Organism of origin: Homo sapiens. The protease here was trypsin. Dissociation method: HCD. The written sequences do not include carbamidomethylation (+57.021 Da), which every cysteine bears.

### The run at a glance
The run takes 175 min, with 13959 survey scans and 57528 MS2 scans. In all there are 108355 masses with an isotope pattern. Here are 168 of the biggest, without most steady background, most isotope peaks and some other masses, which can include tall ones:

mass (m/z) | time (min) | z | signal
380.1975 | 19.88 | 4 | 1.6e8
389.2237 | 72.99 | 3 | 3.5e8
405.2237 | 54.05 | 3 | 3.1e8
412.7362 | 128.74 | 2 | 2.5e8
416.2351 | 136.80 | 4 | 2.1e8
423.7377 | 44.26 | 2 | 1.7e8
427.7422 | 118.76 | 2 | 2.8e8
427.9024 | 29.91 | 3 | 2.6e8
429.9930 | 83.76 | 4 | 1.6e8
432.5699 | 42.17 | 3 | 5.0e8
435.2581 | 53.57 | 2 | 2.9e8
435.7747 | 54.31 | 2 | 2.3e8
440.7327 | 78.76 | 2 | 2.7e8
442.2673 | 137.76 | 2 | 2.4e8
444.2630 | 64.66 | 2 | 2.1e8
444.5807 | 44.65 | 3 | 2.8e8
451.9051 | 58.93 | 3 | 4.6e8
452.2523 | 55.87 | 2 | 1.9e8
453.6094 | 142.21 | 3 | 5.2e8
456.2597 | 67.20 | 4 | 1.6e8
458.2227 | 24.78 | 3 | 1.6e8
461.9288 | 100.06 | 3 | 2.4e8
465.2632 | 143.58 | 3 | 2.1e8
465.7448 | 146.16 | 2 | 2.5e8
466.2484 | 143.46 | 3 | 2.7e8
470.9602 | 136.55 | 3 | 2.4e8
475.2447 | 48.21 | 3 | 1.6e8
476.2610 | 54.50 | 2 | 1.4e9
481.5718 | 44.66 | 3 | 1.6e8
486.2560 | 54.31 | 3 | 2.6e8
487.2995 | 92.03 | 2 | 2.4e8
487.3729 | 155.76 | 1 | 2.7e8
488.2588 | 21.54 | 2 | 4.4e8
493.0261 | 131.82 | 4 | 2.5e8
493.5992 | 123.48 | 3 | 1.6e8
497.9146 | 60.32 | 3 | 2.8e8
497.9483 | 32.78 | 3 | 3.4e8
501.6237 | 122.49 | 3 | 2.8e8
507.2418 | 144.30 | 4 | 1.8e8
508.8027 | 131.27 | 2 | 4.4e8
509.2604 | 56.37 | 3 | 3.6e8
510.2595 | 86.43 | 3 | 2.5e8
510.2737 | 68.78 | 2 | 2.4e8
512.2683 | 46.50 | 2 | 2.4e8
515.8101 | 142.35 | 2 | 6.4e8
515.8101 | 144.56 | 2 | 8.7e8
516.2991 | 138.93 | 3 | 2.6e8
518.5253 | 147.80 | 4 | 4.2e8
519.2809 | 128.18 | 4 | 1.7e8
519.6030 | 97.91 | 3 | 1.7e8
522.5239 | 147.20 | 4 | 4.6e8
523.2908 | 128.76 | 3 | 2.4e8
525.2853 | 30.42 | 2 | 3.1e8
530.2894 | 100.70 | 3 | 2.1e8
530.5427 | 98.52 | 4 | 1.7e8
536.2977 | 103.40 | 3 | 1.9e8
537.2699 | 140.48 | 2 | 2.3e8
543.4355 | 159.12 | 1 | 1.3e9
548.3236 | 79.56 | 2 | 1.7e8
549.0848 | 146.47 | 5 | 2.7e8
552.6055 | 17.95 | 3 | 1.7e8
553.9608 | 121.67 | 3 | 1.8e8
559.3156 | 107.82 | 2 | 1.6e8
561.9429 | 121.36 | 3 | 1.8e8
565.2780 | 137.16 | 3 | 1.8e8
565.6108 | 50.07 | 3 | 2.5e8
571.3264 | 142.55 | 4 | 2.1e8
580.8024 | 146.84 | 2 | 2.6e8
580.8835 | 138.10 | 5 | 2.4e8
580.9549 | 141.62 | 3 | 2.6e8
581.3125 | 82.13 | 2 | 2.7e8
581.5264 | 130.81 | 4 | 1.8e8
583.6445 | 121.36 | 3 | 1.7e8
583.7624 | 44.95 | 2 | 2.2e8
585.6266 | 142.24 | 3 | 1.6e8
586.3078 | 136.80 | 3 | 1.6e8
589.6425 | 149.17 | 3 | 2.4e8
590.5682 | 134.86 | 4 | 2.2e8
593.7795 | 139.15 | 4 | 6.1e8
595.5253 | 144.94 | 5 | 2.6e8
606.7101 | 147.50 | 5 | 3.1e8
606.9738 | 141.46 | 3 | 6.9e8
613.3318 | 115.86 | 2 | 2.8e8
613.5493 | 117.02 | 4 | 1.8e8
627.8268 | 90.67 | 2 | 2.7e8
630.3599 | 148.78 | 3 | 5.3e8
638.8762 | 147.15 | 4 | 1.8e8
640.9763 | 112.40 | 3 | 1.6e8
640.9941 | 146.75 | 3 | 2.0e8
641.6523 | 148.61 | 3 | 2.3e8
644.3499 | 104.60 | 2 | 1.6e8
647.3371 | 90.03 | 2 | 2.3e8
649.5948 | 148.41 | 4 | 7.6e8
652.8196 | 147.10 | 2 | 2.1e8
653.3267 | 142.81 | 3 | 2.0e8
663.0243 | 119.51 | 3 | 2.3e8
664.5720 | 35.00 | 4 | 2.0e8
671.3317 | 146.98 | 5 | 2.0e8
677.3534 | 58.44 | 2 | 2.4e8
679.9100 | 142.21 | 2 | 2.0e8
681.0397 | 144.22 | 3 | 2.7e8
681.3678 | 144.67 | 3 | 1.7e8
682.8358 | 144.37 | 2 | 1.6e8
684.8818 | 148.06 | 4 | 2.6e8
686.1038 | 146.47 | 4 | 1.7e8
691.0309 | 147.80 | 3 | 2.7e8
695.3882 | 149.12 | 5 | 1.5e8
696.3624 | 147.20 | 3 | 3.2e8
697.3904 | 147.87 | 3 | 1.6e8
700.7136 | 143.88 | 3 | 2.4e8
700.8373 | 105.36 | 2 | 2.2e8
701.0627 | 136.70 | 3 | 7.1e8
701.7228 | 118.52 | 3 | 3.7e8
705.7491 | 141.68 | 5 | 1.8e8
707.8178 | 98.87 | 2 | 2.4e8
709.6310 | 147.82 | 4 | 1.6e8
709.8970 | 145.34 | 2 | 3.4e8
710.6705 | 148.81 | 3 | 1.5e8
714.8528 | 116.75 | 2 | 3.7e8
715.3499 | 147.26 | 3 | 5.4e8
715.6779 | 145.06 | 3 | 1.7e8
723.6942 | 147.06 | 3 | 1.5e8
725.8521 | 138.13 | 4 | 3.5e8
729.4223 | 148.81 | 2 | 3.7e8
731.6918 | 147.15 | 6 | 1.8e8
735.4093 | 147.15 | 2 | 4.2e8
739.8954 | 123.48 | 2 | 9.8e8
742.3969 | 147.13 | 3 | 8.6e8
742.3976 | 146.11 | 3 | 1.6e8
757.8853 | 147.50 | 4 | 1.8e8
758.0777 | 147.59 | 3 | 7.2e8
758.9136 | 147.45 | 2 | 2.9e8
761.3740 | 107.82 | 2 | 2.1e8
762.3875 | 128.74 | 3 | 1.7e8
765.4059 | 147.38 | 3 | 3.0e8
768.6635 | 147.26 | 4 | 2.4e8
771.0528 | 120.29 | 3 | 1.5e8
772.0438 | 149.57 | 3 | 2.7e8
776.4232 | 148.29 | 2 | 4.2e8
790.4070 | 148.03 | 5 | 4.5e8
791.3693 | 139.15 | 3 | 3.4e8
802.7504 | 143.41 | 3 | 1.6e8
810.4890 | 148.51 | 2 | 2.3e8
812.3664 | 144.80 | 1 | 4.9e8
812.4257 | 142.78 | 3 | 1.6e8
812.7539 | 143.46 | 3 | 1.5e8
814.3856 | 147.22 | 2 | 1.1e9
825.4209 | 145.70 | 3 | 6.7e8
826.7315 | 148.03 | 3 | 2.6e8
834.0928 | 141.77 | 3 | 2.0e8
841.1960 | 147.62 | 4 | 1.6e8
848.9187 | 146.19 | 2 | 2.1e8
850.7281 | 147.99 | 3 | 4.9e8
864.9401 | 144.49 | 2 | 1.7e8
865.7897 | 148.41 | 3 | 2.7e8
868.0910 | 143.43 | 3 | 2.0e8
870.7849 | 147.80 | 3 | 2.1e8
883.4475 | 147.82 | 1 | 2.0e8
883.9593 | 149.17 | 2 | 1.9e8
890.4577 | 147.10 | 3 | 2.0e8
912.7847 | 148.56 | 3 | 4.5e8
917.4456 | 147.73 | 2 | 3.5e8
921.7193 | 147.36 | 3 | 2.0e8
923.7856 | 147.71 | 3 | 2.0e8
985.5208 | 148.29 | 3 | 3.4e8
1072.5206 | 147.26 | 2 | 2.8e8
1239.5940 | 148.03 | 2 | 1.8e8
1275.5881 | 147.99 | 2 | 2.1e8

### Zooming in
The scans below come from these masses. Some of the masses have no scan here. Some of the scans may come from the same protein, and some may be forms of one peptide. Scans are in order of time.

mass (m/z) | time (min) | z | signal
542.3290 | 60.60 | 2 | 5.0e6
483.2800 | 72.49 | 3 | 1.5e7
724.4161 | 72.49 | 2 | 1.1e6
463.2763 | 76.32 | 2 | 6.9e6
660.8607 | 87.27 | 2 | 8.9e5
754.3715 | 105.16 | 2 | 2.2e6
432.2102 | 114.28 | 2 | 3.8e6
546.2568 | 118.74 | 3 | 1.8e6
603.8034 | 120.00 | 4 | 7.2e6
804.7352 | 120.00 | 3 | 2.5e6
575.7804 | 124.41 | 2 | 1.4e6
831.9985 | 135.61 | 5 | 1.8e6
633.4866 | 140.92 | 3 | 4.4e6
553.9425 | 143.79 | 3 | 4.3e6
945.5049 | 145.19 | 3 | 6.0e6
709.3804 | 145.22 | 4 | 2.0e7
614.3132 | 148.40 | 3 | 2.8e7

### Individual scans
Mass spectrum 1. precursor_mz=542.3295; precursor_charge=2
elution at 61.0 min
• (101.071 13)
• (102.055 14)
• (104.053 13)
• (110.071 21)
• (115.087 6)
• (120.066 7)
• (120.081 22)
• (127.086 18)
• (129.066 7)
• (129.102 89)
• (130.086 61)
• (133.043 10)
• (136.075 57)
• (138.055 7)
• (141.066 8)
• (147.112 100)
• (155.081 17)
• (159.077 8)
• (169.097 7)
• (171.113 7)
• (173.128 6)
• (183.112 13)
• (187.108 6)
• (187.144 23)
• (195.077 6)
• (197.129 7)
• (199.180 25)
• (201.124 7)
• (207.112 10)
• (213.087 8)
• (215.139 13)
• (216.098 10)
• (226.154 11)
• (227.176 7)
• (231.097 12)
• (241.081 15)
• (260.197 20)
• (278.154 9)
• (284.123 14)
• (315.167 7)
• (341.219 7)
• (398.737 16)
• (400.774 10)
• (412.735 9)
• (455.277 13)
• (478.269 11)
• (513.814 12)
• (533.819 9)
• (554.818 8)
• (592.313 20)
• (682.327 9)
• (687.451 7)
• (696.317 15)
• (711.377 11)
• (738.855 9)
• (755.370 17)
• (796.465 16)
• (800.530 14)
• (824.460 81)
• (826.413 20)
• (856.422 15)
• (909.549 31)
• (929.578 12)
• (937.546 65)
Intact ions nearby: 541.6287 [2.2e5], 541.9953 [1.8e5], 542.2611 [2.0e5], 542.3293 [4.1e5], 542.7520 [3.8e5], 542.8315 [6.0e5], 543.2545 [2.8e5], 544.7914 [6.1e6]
Candidate: GPEIRTGLIK
Confidence in the match: 0.99
Other candidates: none
Fragment ions: 102.055: imm. E, 127.086: a2, 129.102: y1-18, 130.086: y1-17, 147.112: y1, 155.081: b2, 260.197: y2, 284.123: b3, 400.774: y7^2+, 412.735: b8^2+, 513.814: y9^2+, 533.819: prec-17^2+, 687.451: y6, 711.377: b7, 796.465: a8, 800.530: y7, 824.460: b8, 909.549: a9, 929.578: y8, 937.546: b9

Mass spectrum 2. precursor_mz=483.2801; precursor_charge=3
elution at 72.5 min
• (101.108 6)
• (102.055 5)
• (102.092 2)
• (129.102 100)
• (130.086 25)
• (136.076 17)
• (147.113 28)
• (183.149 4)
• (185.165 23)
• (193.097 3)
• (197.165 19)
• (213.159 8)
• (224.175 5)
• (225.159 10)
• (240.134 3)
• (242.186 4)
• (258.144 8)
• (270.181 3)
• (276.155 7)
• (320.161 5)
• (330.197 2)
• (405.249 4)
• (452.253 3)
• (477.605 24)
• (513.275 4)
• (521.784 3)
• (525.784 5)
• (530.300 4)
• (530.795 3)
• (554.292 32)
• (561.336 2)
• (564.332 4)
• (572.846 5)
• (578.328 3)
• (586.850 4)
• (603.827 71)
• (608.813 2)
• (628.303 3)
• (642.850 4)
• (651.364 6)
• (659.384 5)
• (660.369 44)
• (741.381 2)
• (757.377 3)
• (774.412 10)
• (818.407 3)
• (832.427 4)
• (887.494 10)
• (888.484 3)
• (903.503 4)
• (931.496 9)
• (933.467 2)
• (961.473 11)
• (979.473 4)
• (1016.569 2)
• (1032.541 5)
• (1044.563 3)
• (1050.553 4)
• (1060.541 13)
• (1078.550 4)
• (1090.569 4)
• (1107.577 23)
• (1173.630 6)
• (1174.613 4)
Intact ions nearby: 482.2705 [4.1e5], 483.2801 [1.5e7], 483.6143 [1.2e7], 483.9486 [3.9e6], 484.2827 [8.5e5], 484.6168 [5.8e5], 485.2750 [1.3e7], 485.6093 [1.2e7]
Candidate: KLVGYLDRNLEK
Confidence in the match: 0.99
Other candidates: none
Fragment ions: 101.108: a1, 102.055: imm. E, 129.102: y1-18, 130.086: y1-17, 136.076: imm. Y, 147.113: y1, 185.165: internal LV-28, 213.159: internal LV, 224.175: b2-18, 225.159: b2-17, 242.186: b2, 258.144: y2-18, 270.181: internal LVG, 276.155: y2, 320.161: internal VGY, 330.197: y5^2+, 477.605: prec-17^3+, 513.275: internal RNLE, 521.784: b9-17^2+, 525.784: y8^2+, 530.300: b9^2+, 554.292: y9^2+, 561.336: b5, 578.328: b10-17^2+, 603.827: y10^2+, 642.850: b11-17^2+, 651.364: b11^2+, 659.384: y5, 660.369: y11^2+, 757.377: y6-17, 774.412: y6, 887.494: y7, 1032.541: y8-18, 1050.553: y8, 1107.577: y9

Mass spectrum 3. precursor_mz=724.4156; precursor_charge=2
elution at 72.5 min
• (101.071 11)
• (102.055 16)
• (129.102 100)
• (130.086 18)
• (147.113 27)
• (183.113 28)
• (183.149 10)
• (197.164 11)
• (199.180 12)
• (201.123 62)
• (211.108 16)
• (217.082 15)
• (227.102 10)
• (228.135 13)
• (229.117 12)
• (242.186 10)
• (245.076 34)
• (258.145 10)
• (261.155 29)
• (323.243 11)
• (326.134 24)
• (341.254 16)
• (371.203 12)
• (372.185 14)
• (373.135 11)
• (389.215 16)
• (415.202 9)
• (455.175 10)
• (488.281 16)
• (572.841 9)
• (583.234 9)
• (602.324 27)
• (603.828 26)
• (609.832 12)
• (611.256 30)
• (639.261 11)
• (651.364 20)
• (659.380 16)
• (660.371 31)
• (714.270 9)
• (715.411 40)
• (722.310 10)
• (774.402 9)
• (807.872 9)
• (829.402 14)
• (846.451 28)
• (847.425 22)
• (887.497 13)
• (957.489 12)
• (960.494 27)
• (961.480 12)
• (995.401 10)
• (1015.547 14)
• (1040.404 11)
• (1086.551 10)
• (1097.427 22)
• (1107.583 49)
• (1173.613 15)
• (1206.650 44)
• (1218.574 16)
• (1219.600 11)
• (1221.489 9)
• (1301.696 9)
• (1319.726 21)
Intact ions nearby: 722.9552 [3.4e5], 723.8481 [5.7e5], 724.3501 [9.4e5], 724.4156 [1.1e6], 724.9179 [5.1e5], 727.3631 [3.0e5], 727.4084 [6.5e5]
Same neutral mass as scan 2, at another charge and at about the same time. Shared peaks include scan 2's b11^2+, y1, y5, y6, y7, y9, y10^2+ and y11^2+.
Candidate: KLVGYLDRNLEK
Confidence in the match: 0.99
Other candidates: none
Fragment ions: 102.055: imm. E, 129.102: y1-18, 130.086: y1-17, 147.113: y1, 242.186: b2, 258.145: y2-18, 323.243: b3-18, 341.254: b3, 603.828: y10^2+, 651.364: b11^2+, 659.380: y5, 660.371: y11^2+, 715.411: prec-18^2+, 774.402: y6, 887.497: y7, 1107.583: y9, 1206.650: y10, 1301.696: b11, 1319.726: y11
Likely also present: EVDEQMLNVQNK (2+, m/z 723.85): 229.117: b2, 261.155: y2, 389.215: y3, 488.281: y4, 602.324: y5, 846.451: y7, 1218.574: y10

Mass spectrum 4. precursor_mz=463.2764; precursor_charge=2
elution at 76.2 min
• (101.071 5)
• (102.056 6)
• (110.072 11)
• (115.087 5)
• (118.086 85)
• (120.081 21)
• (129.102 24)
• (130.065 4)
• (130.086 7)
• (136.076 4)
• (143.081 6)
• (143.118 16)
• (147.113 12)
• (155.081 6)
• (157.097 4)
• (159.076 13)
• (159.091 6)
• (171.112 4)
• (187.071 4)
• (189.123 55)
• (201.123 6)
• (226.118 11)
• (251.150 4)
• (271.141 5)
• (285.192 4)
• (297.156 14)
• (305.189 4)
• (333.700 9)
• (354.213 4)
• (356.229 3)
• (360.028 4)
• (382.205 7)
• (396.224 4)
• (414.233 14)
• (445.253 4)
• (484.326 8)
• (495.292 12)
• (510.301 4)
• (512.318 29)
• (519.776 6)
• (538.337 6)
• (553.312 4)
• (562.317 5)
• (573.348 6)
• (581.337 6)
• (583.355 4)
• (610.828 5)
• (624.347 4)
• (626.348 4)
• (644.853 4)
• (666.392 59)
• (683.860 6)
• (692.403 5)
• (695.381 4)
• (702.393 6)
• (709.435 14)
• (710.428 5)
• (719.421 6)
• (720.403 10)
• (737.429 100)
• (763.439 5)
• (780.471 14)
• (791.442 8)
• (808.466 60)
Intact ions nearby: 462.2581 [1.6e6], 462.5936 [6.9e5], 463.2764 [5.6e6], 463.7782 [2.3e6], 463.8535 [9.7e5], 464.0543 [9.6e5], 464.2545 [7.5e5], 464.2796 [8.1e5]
Candidate: KGVNLPGAAV
Confidence in the match: 0.99
Other candidates: none
Fragment ions: 115.087: internal AA-28, 118.086: y1, 129.102: internal GV-28, 143.081: internal AA, 155.081: internal PG, 157.097: internal GV, 171.112: y2-18, 189.123: y2, 226.118: internal PGA, 271.141: internal GVN, 285.192: b3, 297.156: internal PGAA, 305.189: b6^2+, 333.700: b7^2+, 382.205: b4-17, 396.224: b9-17^2+, 414.233: y5, 484.326: a5, 495.292: b5-17, 512.318: b5, 666.392: b7, 709.435: a8, 719.421: b8-18, 720.403: b8-17, 737.429: b8, 780.471: a9, 791.442: b9-17, 808.466: b9

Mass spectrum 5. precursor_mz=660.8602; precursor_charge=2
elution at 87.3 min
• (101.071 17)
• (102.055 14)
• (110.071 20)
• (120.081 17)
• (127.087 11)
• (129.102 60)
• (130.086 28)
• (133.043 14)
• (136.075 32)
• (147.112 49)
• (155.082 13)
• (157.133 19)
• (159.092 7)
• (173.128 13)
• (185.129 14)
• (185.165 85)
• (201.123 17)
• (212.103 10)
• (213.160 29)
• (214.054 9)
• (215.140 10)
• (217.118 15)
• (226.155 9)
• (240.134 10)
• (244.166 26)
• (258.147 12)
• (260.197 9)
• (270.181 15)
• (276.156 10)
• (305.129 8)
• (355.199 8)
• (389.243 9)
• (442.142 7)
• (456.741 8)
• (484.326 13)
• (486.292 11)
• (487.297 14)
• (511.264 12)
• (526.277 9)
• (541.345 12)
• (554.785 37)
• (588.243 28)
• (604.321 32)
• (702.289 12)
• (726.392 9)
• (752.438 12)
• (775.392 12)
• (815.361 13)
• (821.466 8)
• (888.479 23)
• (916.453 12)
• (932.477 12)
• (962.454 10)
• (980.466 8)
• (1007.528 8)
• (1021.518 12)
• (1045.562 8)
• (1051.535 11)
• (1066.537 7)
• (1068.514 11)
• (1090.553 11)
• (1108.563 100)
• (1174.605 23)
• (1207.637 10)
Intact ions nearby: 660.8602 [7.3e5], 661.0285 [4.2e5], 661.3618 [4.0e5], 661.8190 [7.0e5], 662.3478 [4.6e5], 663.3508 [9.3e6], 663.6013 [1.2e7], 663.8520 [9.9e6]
Candidate: LVGYLDRN(+0.98)LEK
Confidence in the match: 0.99
Other candidates: none
Fragment ions: 102.055: imm. E, 129.102: y1-18, 130.086: y1-17, 136.075: imm. Y, 147.112: y1, 185.165: a2, 213.160: b2, 258.147: y2-18, 270.181: b3, 276.156: y2, 389.243: y3, 526.277: y8^2+, 554.785: y9^2+, 604.321: y10^2+, 775.392: y6, 888.479: y7, 932.477: b8, 1045.562: b9, 1051.535: y8, 1090.553: y9-18, 1108.563: y9, 1174.605: b10, 1207.637: y10

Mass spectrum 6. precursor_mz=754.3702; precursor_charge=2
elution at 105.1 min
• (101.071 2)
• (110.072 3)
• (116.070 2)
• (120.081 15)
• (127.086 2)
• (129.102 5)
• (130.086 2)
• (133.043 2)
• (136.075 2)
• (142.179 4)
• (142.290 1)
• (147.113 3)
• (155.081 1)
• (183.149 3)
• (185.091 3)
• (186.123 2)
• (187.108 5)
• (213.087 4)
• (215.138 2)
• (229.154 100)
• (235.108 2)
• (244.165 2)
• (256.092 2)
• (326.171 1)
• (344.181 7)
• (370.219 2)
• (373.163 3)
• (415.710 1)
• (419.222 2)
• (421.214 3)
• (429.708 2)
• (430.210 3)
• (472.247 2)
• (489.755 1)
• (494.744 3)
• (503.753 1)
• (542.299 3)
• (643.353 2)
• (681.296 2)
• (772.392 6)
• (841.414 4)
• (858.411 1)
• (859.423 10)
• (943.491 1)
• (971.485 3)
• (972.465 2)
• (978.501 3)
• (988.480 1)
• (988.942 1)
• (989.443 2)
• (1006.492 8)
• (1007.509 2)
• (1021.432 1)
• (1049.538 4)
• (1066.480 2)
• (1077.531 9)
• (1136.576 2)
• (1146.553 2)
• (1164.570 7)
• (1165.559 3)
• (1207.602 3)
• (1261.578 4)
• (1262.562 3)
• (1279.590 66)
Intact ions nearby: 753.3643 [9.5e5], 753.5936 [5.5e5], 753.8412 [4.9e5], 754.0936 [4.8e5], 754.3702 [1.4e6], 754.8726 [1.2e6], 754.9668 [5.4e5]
Candidate: NVRTATESFASDPI
Confidence in the match: 0.99
Other candidates: none
Fragment ions: 120.081: imm. F, 185.091: internal DP-28, 186.123: a2, 213.087: internal DP, 229.154: y2, 235.108: internal SF, 326.171: y3-18, 344.181: y3, 370.219: b3, 421.214: b8-18^2+, 494.744: b9-18^2+, 503.753: b9^2+, 542.299: b5, 643.353: b6, 772.392: b7, 841.414: b8-18, 859.423: b8, 978.501: a9, 988.480: b9-18, 1006.492: b9, 1049.538: a10, 1077.531: b10, 1146.553: b11-18, 1164.570: b11, 1261.578: b12-18, 1262.562: b12-17, 1279.590: b12

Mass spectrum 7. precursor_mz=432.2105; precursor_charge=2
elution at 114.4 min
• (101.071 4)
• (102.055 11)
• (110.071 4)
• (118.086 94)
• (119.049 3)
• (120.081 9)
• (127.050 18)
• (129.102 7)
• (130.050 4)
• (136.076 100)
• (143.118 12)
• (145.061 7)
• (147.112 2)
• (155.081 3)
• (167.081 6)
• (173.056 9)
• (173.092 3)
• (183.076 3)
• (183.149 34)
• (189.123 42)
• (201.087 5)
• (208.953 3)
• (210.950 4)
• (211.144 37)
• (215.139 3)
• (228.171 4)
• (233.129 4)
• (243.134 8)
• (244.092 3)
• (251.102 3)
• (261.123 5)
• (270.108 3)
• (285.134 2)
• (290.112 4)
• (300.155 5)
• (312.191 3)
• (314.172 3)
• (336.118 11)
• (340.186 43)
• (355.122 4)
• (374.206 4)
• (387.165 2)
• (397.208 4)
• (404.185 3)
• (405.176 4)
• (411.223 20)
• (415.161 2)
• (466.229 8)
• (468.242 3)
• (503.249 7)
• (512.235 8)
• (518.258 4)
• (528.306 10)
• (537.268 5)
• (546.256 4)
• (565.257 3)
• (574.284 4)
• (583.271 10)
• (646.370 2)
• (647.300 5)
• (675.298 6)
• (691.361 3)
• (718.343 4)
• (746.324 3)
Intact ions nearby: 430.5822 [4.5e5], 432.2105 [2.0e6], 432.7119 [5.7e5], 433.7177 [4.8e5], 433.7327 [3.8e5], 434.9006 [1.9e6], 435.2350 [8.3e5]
Candidate: GDYPLEAV
Confidence in the match: 0.95
Other candidates: none
Fragment ions: 102.055: imm. E, 118.086: y1, 136.076: imm. Y, 145.061: a2, 173.056: b2, 173.092: internal EA-28, 183.076: internal EA-18, 183.149: internal PL-28, 189.123: y2, 201.087: internal EA, 211.144: internal PL, 215.139: internal LE-28, 233.129: internal YP-28, 243.134: internal LE, 261.123: internal YP, 300.155: y3-18, 314.172: internal LEA, 336.118: b3, 340.186: internal PLE, 374.206: internal YPL, 411.223: internal PLEA, 415.161: b4-18, 503.249: internal YPLE, 518.258: a5, 528.306: y5, 546.256: b5, 647.300: a6, 675.298: b6, 691.361: y6

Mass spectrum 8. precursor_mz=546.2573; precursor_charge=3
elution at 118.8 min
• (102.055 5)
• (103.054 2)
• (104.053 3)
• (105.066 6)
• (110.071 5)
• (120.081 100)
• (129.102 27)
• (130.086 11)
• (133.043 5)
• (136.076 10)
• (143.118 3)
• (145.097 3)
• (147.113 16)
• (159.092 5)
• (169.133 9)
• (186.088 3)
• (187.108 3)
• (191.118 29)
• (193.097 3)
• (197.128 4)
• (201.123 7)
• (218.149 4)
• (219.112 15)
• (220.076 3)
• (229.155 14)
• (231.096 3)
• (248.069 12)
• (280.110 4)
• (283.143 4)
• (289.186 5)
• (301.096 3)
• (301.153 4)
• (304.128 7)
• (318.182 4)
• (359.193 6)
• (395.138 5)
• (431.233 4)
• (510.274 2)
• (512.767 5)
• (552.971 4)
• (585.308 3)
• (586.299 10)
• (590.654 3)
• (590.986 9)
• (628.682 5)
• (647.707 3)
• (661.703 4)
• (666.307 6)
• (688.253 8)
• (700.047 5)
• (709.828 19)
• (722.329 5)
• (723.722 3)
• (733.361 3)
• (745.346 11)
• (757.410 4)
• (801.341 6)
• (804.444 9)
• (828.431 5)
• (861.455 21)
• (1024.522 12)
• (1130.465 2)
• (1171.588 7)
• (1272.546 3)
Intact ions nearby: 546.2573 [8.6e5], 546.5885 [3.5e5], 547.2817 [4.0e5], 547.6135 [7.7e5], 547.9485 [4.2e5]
Candidate: FASCFYGPFRDAAK
Confidence in the match: 0.99
Other candidates: none
Fragment ions: 120.081: imm. F, 129.102: y1-18, 130.086: y1-17, 133.043: imm. C(cam), 136.076: imm. Y, 145.097: y3^2+, 147.113: y1, 191.118: a2, 201.123: y2-17, 218.149: y2, 219.112: b2, 220.076: internal SC-28, 248.069: internal SC, 289.186: y3, 395.138: internal SCF, 431.233: y8^2+, 512.767: y9^2+, 586.299: y10^2+, 666.307: y11^2+, 709.828: y12^2+, 745.346: y13^2+, 804.444: y7, 861.455: y8, 1024.522: y9, 1171.588: y10

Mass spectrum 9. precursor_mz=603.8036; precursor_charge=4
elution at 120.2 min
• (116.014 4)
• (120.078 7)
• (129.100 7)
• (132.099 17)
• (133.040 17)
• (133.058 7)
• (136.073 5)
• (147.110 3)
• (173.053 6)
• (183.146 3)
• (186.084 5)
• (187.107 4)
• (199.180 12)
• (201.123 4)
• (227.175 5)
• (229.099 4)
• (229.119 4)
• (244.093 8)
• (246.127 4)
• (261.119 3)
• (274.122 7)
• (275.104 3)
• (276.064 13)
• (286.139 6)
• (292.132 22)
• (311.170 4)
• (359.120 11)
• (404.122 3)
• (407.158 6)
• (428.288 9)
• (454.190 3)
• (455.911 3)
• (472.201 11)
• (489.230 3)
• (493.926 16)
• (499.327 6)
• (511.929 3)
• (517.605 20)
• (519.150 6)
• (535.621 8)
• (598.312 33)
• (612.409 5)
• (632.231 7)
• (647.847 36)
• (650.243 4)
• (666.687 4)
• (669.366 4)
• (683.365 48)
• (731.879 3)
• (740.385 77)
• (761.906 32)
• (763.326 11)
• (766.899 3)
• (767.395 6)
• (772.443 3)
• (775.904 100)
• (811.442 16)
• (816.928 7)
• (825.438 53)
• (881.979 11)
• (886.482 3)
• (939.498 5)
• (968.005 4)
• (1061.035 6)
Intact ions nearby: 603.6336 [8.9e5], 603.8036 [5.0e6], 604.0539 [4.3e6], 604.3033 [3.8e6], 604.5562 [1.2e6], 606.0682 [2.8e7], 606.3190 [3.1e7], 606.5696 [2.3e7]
Candidate: KPRPTRAEGSDVANAVLDGADCI
Confidence in the match: 0.99
Other candidates: none
Fragment ions: 201.123: internal LD-28, 229.119: internal LD, 244.093: internal DGA, 274.122: y2-18, 276.064: internal DC, 286.139: internal DVA, 292.132: y2, 359.120: internal DGAD, 404.122: internal GADC, 407.158: y3, 455.911: b13^3+, 493.926: b14^3+, 517.605: b15^3+, 598.312: b11^2+, 632.231: y6-18, 647.847: b12^2+, 650.243: y6, 683.365: b13^2+, 731.879: b14-17^2+, 740.385: b14^2+, 763.326: y7, 766.899: b15-18^2+, 767.395: b15-17^2+, 775.904: b15^2+, 816.928: b16-17^2+, 825.438: b16^2+, 881.979: b17^2+, 939.498: b18^2+, 968.005: b19^2+, 1061.035: b21^2+

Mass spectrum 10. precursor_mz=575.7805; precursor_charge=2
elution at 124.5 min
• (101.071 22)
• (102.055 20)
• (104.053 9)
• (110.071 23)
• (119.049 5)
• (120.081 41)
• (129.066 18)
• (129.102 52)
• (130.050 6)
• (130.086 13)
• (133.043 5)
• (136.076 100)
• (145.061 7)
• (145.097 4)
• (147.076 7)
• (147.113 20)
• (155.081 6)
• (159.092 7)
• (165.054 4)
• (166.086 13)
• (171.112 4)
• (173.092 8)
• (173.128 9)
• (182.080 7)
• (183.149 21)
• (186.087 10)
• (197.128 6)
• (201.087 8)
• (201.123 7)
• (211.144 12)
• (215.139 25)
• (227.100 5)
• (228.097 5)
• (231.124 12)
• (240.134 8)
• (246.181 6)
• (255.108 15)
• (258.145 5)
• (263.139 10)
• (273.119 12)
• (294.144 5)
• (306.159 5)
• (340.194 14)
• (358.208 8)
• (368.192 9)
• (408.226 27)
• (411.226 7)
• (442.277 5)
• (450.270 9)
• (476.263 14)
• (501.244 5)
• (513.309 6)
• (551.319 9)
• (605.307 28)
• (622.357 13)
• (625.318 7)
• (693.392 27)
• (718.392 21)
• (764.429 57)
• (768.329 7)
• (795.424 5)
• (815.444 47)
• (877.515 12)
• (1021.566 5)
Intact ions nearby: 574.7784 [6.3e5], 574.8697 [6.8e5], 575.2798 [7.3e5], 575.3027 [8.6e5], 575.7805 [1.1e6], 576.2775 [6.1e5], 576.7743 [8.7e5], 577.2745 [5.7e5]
Candidate: GDYPLEAVRM
Confidence in the match: 0.99
Other candidates: none
Fragment ions: 102.055: imm. E, 104.053: imm. M, 136.076: imm. Y, 145.061: a2, 306.159: y2, 408.226: y7^2+, 411.226: internal PLEA, 476.263: y4, 605.307: y5, 718.392: y6, 815.444: y7

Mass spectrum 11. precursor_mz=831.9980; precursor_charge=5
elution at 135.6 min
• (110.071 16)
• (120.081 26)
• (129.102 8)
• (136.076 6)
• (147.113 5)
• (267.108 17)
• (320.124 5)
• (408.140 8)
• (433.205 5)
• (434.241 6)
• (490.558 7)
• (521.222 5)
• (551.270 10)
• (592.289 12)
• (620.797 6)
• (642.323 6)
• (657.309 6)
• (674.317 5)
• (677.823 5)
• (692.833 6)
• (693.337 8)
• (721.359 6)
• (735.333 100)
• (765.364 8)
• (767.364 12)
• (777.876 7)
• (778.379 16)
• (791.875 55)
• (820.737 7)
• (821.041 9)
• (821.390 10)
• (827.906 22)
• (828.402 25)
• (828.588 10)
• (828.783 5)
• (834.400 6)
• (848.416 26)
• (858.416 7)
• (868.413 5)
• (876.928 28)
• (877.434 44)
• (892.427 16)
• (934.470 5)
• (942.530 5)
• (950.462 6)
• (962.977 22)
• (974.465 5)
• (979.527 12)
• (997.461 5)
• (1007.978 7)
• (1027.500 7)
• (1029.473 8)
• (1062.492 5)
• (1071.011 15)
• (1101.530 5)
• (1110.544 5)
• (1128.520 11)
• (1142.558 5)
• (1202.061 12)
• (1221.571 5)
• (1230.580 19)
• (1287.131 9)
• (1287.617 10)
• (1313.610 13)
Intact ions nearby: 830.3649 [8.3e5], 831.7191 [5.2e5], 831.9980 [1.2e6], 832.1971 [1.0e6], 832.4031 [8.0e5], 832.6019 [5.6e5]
Candidate: HEIESGRTSSVGNDILGFDSEGNVVNKPDSHGGSLEWTK selected as M+1
Confidence in the match: 0.99
Other candidates: none
Fragment ions: 110.071: imm. H, 120.081: imm. F, 129.102: y1-18, 147.113: y1, 267.108: b2, 320.124: internal GFD, 433.205: internal LGFD, 434.241: y3, 490.558: b14^3+, 551.270: y10^2+, 592.289: b11^2+, 620.797: b12^2+, 642.323: y18^3+, 657.309: y12^2+, 677.823: b13^2+, 721.359: y13^2+, 735.333: b14^2+, 778.379: y14^2+, 791.875: b15^2+, 827.906: y15^2+, 828.402: prec-17^5+, 834.400: b24^3+, 848.416: b16^2+, 858.416: y24^3+, 868.413: b17-17^2+, 876.928: b17^2+, 877.434: y8, 892.427: b8-18, 934.470: y17^2+, 950.462: b18^2+, 962.977: y18^2+, 997.461: b9, 1007.978: b19^2+, 1027.500: y19^2+, 1062.492: y20-17^2+, 1071.011: y20^2+, 1101.530: y10, 1128.520: y21^2+, 1202.061: y22^2+, 1221.571: y23-18^2+, 1230.580: y23^2+, 1287.131: y24^2+, 1313.610: y12

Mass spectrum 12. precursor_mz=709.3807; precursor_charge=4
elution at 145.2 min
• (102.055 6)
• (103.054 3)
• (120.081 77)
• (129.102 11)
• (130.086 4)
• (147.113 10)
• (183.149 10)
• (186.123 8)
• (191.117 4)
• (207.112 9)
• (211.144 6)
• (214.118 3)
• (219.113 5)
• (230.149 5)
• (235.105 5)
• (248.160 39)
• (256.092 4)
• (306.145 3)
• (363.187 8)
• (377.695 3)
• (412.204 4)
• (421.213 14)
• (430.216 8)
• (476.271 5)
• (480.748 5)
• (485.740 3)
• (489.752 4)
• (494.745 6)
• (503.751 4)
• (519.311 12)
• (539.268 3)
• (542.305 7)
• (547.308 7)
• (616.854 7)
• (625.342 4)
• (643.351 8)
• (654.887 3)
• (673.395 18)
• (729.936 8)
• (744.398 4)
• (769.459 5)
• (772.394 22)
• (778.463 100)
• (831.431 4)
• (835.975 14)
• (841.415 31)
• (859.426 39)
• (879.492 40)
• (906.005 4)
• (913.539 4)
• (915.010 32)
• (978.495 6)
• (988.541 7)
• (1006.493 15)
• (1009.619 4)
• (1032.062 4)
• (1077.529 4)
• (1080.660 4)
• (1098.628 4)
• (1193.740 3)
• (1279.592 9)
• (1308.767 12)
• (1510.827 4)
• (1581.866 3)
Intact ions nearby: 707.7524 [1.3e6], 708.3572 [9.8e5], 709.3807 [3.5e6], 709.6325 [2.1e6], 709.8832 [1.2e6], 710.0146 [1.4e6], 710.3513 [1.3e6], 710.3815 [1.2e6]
Against scan 6, the neutral mass is about 1326.77 Da heavier. Shared peaks include that scan's b5, b6, b7, b8, b9, b9^2+, b10 and b12.
Candidate: NVRTATESFASDPILYRPVAVALDTK
Confidence in the match: 0.99
Other candidates: none
Fragment ions: 102.055: imm. E, 120.081: imm. F, 129.102: y1-18, 130.086: y1-17, 147.113: y1, 183.149: internal PI-28, 186.123: a2, 191.117: internal FA-28, 207.112: internal SF-28, 211.144: internal PI, 214.118: b2, 219.113: internal FA, 230.149: y2-18, 235.105: internal SF, 248.160: y2, 306.145: internal SFA, 363.187: y3, 377.695: b7-18^2+, 421.213: b8-18^2+, 430.216: b8^2+, 476.271: y4, 494.745: b9-18^2+, 503.751: b9^2+, 519.311: y14^3+, 539.268: b10^2+, 542.305: b5, 547.308: y5, 616.854: y11^2+, 625.342: b6-18, 643.351: b6, 673.395: y12^2+, 729.936: y13^2+, 744.398: a7, 769.459: y14-18^2+, 772.394: b7, 778.463: y14^2+, 831.431: a8, 835.975: y15^2+, 841.415: b8-18, 859.426: b8, 879.492: y16^2+, 906.005: y17-18^2+, 913.539: y9, 915.010: y17^2+, 978.495: a9, 988.541: y18^2+, 1006.493: b9, 1032.062: y19^2+, 1077.529: b10, 1279.592: b12

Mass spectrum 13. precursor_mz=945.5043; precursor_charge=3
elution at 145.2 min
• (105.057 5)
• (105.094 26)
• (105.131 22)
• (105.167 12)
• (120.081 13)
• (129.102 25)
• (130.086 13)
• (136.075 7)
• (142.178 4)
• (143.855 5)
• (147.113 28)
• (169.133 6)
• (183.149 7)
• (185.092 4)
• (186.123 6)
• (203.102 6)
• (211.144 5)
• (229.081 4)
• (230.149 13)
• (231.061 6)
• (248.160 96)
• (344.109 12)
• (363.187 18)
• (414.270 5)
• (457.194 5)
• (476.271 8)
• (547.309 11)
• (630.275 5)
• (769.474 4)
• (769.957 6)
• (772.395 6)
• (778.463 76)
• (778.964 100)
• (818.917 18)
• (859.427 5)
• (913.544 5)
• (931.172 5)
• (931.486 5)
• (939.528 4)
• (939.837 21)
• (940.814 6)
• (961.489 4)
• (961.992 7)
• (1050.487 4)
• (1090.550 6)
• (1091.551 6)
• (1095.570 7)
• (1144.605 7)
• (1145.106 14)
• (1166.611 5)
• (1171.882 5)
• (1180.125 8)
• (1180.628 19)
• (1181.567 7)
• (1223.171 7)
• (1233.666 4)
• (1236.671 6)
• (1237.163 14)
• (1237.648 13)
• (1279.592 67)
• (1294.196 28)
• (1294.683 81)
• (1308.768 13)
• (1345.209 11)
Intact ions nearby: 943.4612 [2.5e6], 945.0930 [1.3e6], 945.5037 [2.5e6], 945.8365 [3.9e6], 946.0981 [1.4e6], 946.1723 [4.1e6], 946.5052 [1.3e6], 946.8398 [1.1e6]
The same neutral mass as scan 12, at another charge and at about the same time. The peaks in common include that scan's b12, y1, y2, y3, y4, y5, y9 and y14^2+.
Candidate: NVRTATESFASDPILYRPVAVALDTK
Confidence in the match: 0.90
Other candidates: none
Fragment ions: 120.081: imm. F, 129.102: y1-18, 130.086: y1-17, 136.075: imm. Y, 147.113: y1, 183.149: internal PI-28, 186.123: a2, 211.144: internal PI, 230.149: y2-18, 248.160: y2, 363.187: y3, 476.271: y4, 547.309: y5, 769.957: y14-17^2+, 772.395: b7, 778.463: y14^2+, 778.964: y14^2+ isotope, 859.427: b8, 913.544: y9, 939.837: prec-17^3+, 961.489: b17^2+, 961.992: b17^2+ isotope, 1144.605: b21^2+, 1145.106: b21^2+ isotope, 1180.125: b22^2+, 1180.628: b22^2+ isotope, 1236.671: b23^2+, 1237.163: b23^2+ isotope, 1279.592: b12

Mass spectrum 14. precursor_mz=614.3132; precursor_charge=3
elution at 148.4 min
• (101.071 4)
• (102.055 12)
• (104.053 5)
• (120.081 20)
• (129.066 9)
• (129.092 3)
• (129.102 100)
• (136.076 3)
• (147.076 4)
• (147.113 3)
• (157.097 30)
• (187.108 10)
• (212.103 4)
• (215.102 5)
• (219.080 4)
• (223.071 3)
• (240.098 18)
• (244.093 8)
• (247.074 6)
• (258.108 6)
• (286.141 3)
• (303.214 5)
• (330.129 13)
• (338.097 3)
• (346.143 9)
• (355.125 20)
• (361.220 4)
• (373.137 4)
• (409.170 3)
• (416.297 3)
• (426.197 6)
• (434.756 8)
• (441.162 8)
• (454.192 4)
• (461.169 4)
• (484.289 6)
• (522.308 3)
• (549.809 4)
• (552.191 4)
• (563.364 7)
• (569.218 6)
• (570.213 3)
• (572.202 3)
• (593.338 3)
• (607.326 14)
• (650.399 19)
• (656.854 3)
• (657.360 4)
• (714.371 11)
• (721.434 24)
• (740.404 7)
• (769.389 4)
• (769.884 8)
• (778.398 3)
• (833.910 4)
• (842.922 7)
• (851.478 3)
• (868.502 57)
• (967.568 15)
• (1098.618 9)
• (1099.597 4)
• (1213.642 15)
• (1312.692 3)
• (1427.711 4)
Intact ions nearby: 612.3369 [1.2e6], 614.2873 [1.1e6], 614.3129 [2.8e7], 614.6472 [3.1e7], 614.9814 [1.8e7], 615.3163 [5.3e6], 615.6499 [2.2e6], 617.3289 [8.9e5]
Candidate: GVEQDVDMVFASFIRK
Confidence in the match: 0.99
Other candidates: none
Fragment ions: 101.071: imm. Q, 102.055: imm. E, 104.053: imm. M, 120.081: imm. F, 129.102: a2, 147.113: y1, 157.097: b2, 187.108: internal DV-28, 215.102: internal DV, 219.080: internal DM-28, 240.098: internal EQ-18, 244.093: internal QD, 247.074: internal DM, 258.108: internal EQ, 286.141: b3, 303.214: y2, 330.129: internal DVD, 346.143: internal VDM, 355.125: internal EQD-18, 361.220: y6^2+, 373.137: internal EQD, 416.297: y3, 434.756: y7^2+, 461.169: internal DVDM, 484.289: y8^2+, 549.809: y9^2+, 563.364: y4, 607.326: y10^2+, 650.399: y5, 656.854: y11^2+, 657.360: y11^2+ isotope, 714.371: y12^2+, 721.434: y6, 769.389: y13-18^2+, 769.884: y13-17^2+, 778.398: y13^2+, 833.910: y14-18^2+, 842.922: y14^2+, 851.478: y7-17, 868.502: y7, 967.568: y8, 1098.618: y9, 1213.642: y10, 1312.692: y11

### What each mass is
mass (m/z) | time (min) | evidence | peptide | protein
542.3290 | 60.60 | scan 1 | GPEIRTGLIK | PKM
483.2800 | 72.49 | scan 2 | KLVGYLDRNLEK | PSAP
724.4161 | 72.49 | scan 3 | KLVGYLDRNLEK | PSAP
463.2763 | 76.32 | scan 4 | KGVNLPGAAV | PKM
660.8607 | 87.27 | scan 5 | LVGYLDRN(+0.98)LEK | PSAP
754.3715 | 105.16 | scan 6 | NVRTATESFASDPI | PKM
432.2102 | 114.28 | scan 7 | GDYPLEAV | PKM
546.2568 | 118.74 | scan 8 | FASCFYGPFRDAAK | ALAD
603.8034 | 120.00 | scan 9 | KPRPTRAEGSDVANAVLDGADCI | PKM
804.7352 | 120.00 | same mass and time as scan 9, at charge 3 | KPRPTRAEGSDVANAVLDGADCI | PKM
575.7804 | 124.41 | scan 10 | GDYPLEAVRM | PKM
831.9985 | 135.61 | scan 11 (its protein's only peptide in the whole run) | HEIESGRTSSVGNDILGFDSEGNVVNKPDSHGGSLEWTK selected as M+1 | GTPBP1 (rests on one peptide)
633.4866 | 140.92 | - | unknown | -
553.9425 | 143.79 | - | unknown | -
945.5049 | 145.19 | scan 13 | NVRTATESFASDPILYRPVAVALDTK | PKM
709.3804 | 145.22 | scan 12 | NVRTATESFASDPILYRPVAVALDTK | PKM
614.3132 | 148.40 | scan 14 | GVEQDVDMVFASFIRK | PKM

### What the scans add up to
- Scans 1, 4, 6, 7, 9, 10, 12, 13 and 14: 8 peptides of Pyruvate kinase PKM (PKM, P14618). These scans cover residues 90-125, 207-216, 232-247, 337-359 and 368-377 of its 531 residues.
- Scans 2, 3 and 5: 2 peptides of Prosaposin (PSAP, P07602). These scans cover residues 414-425 of its 524 residues.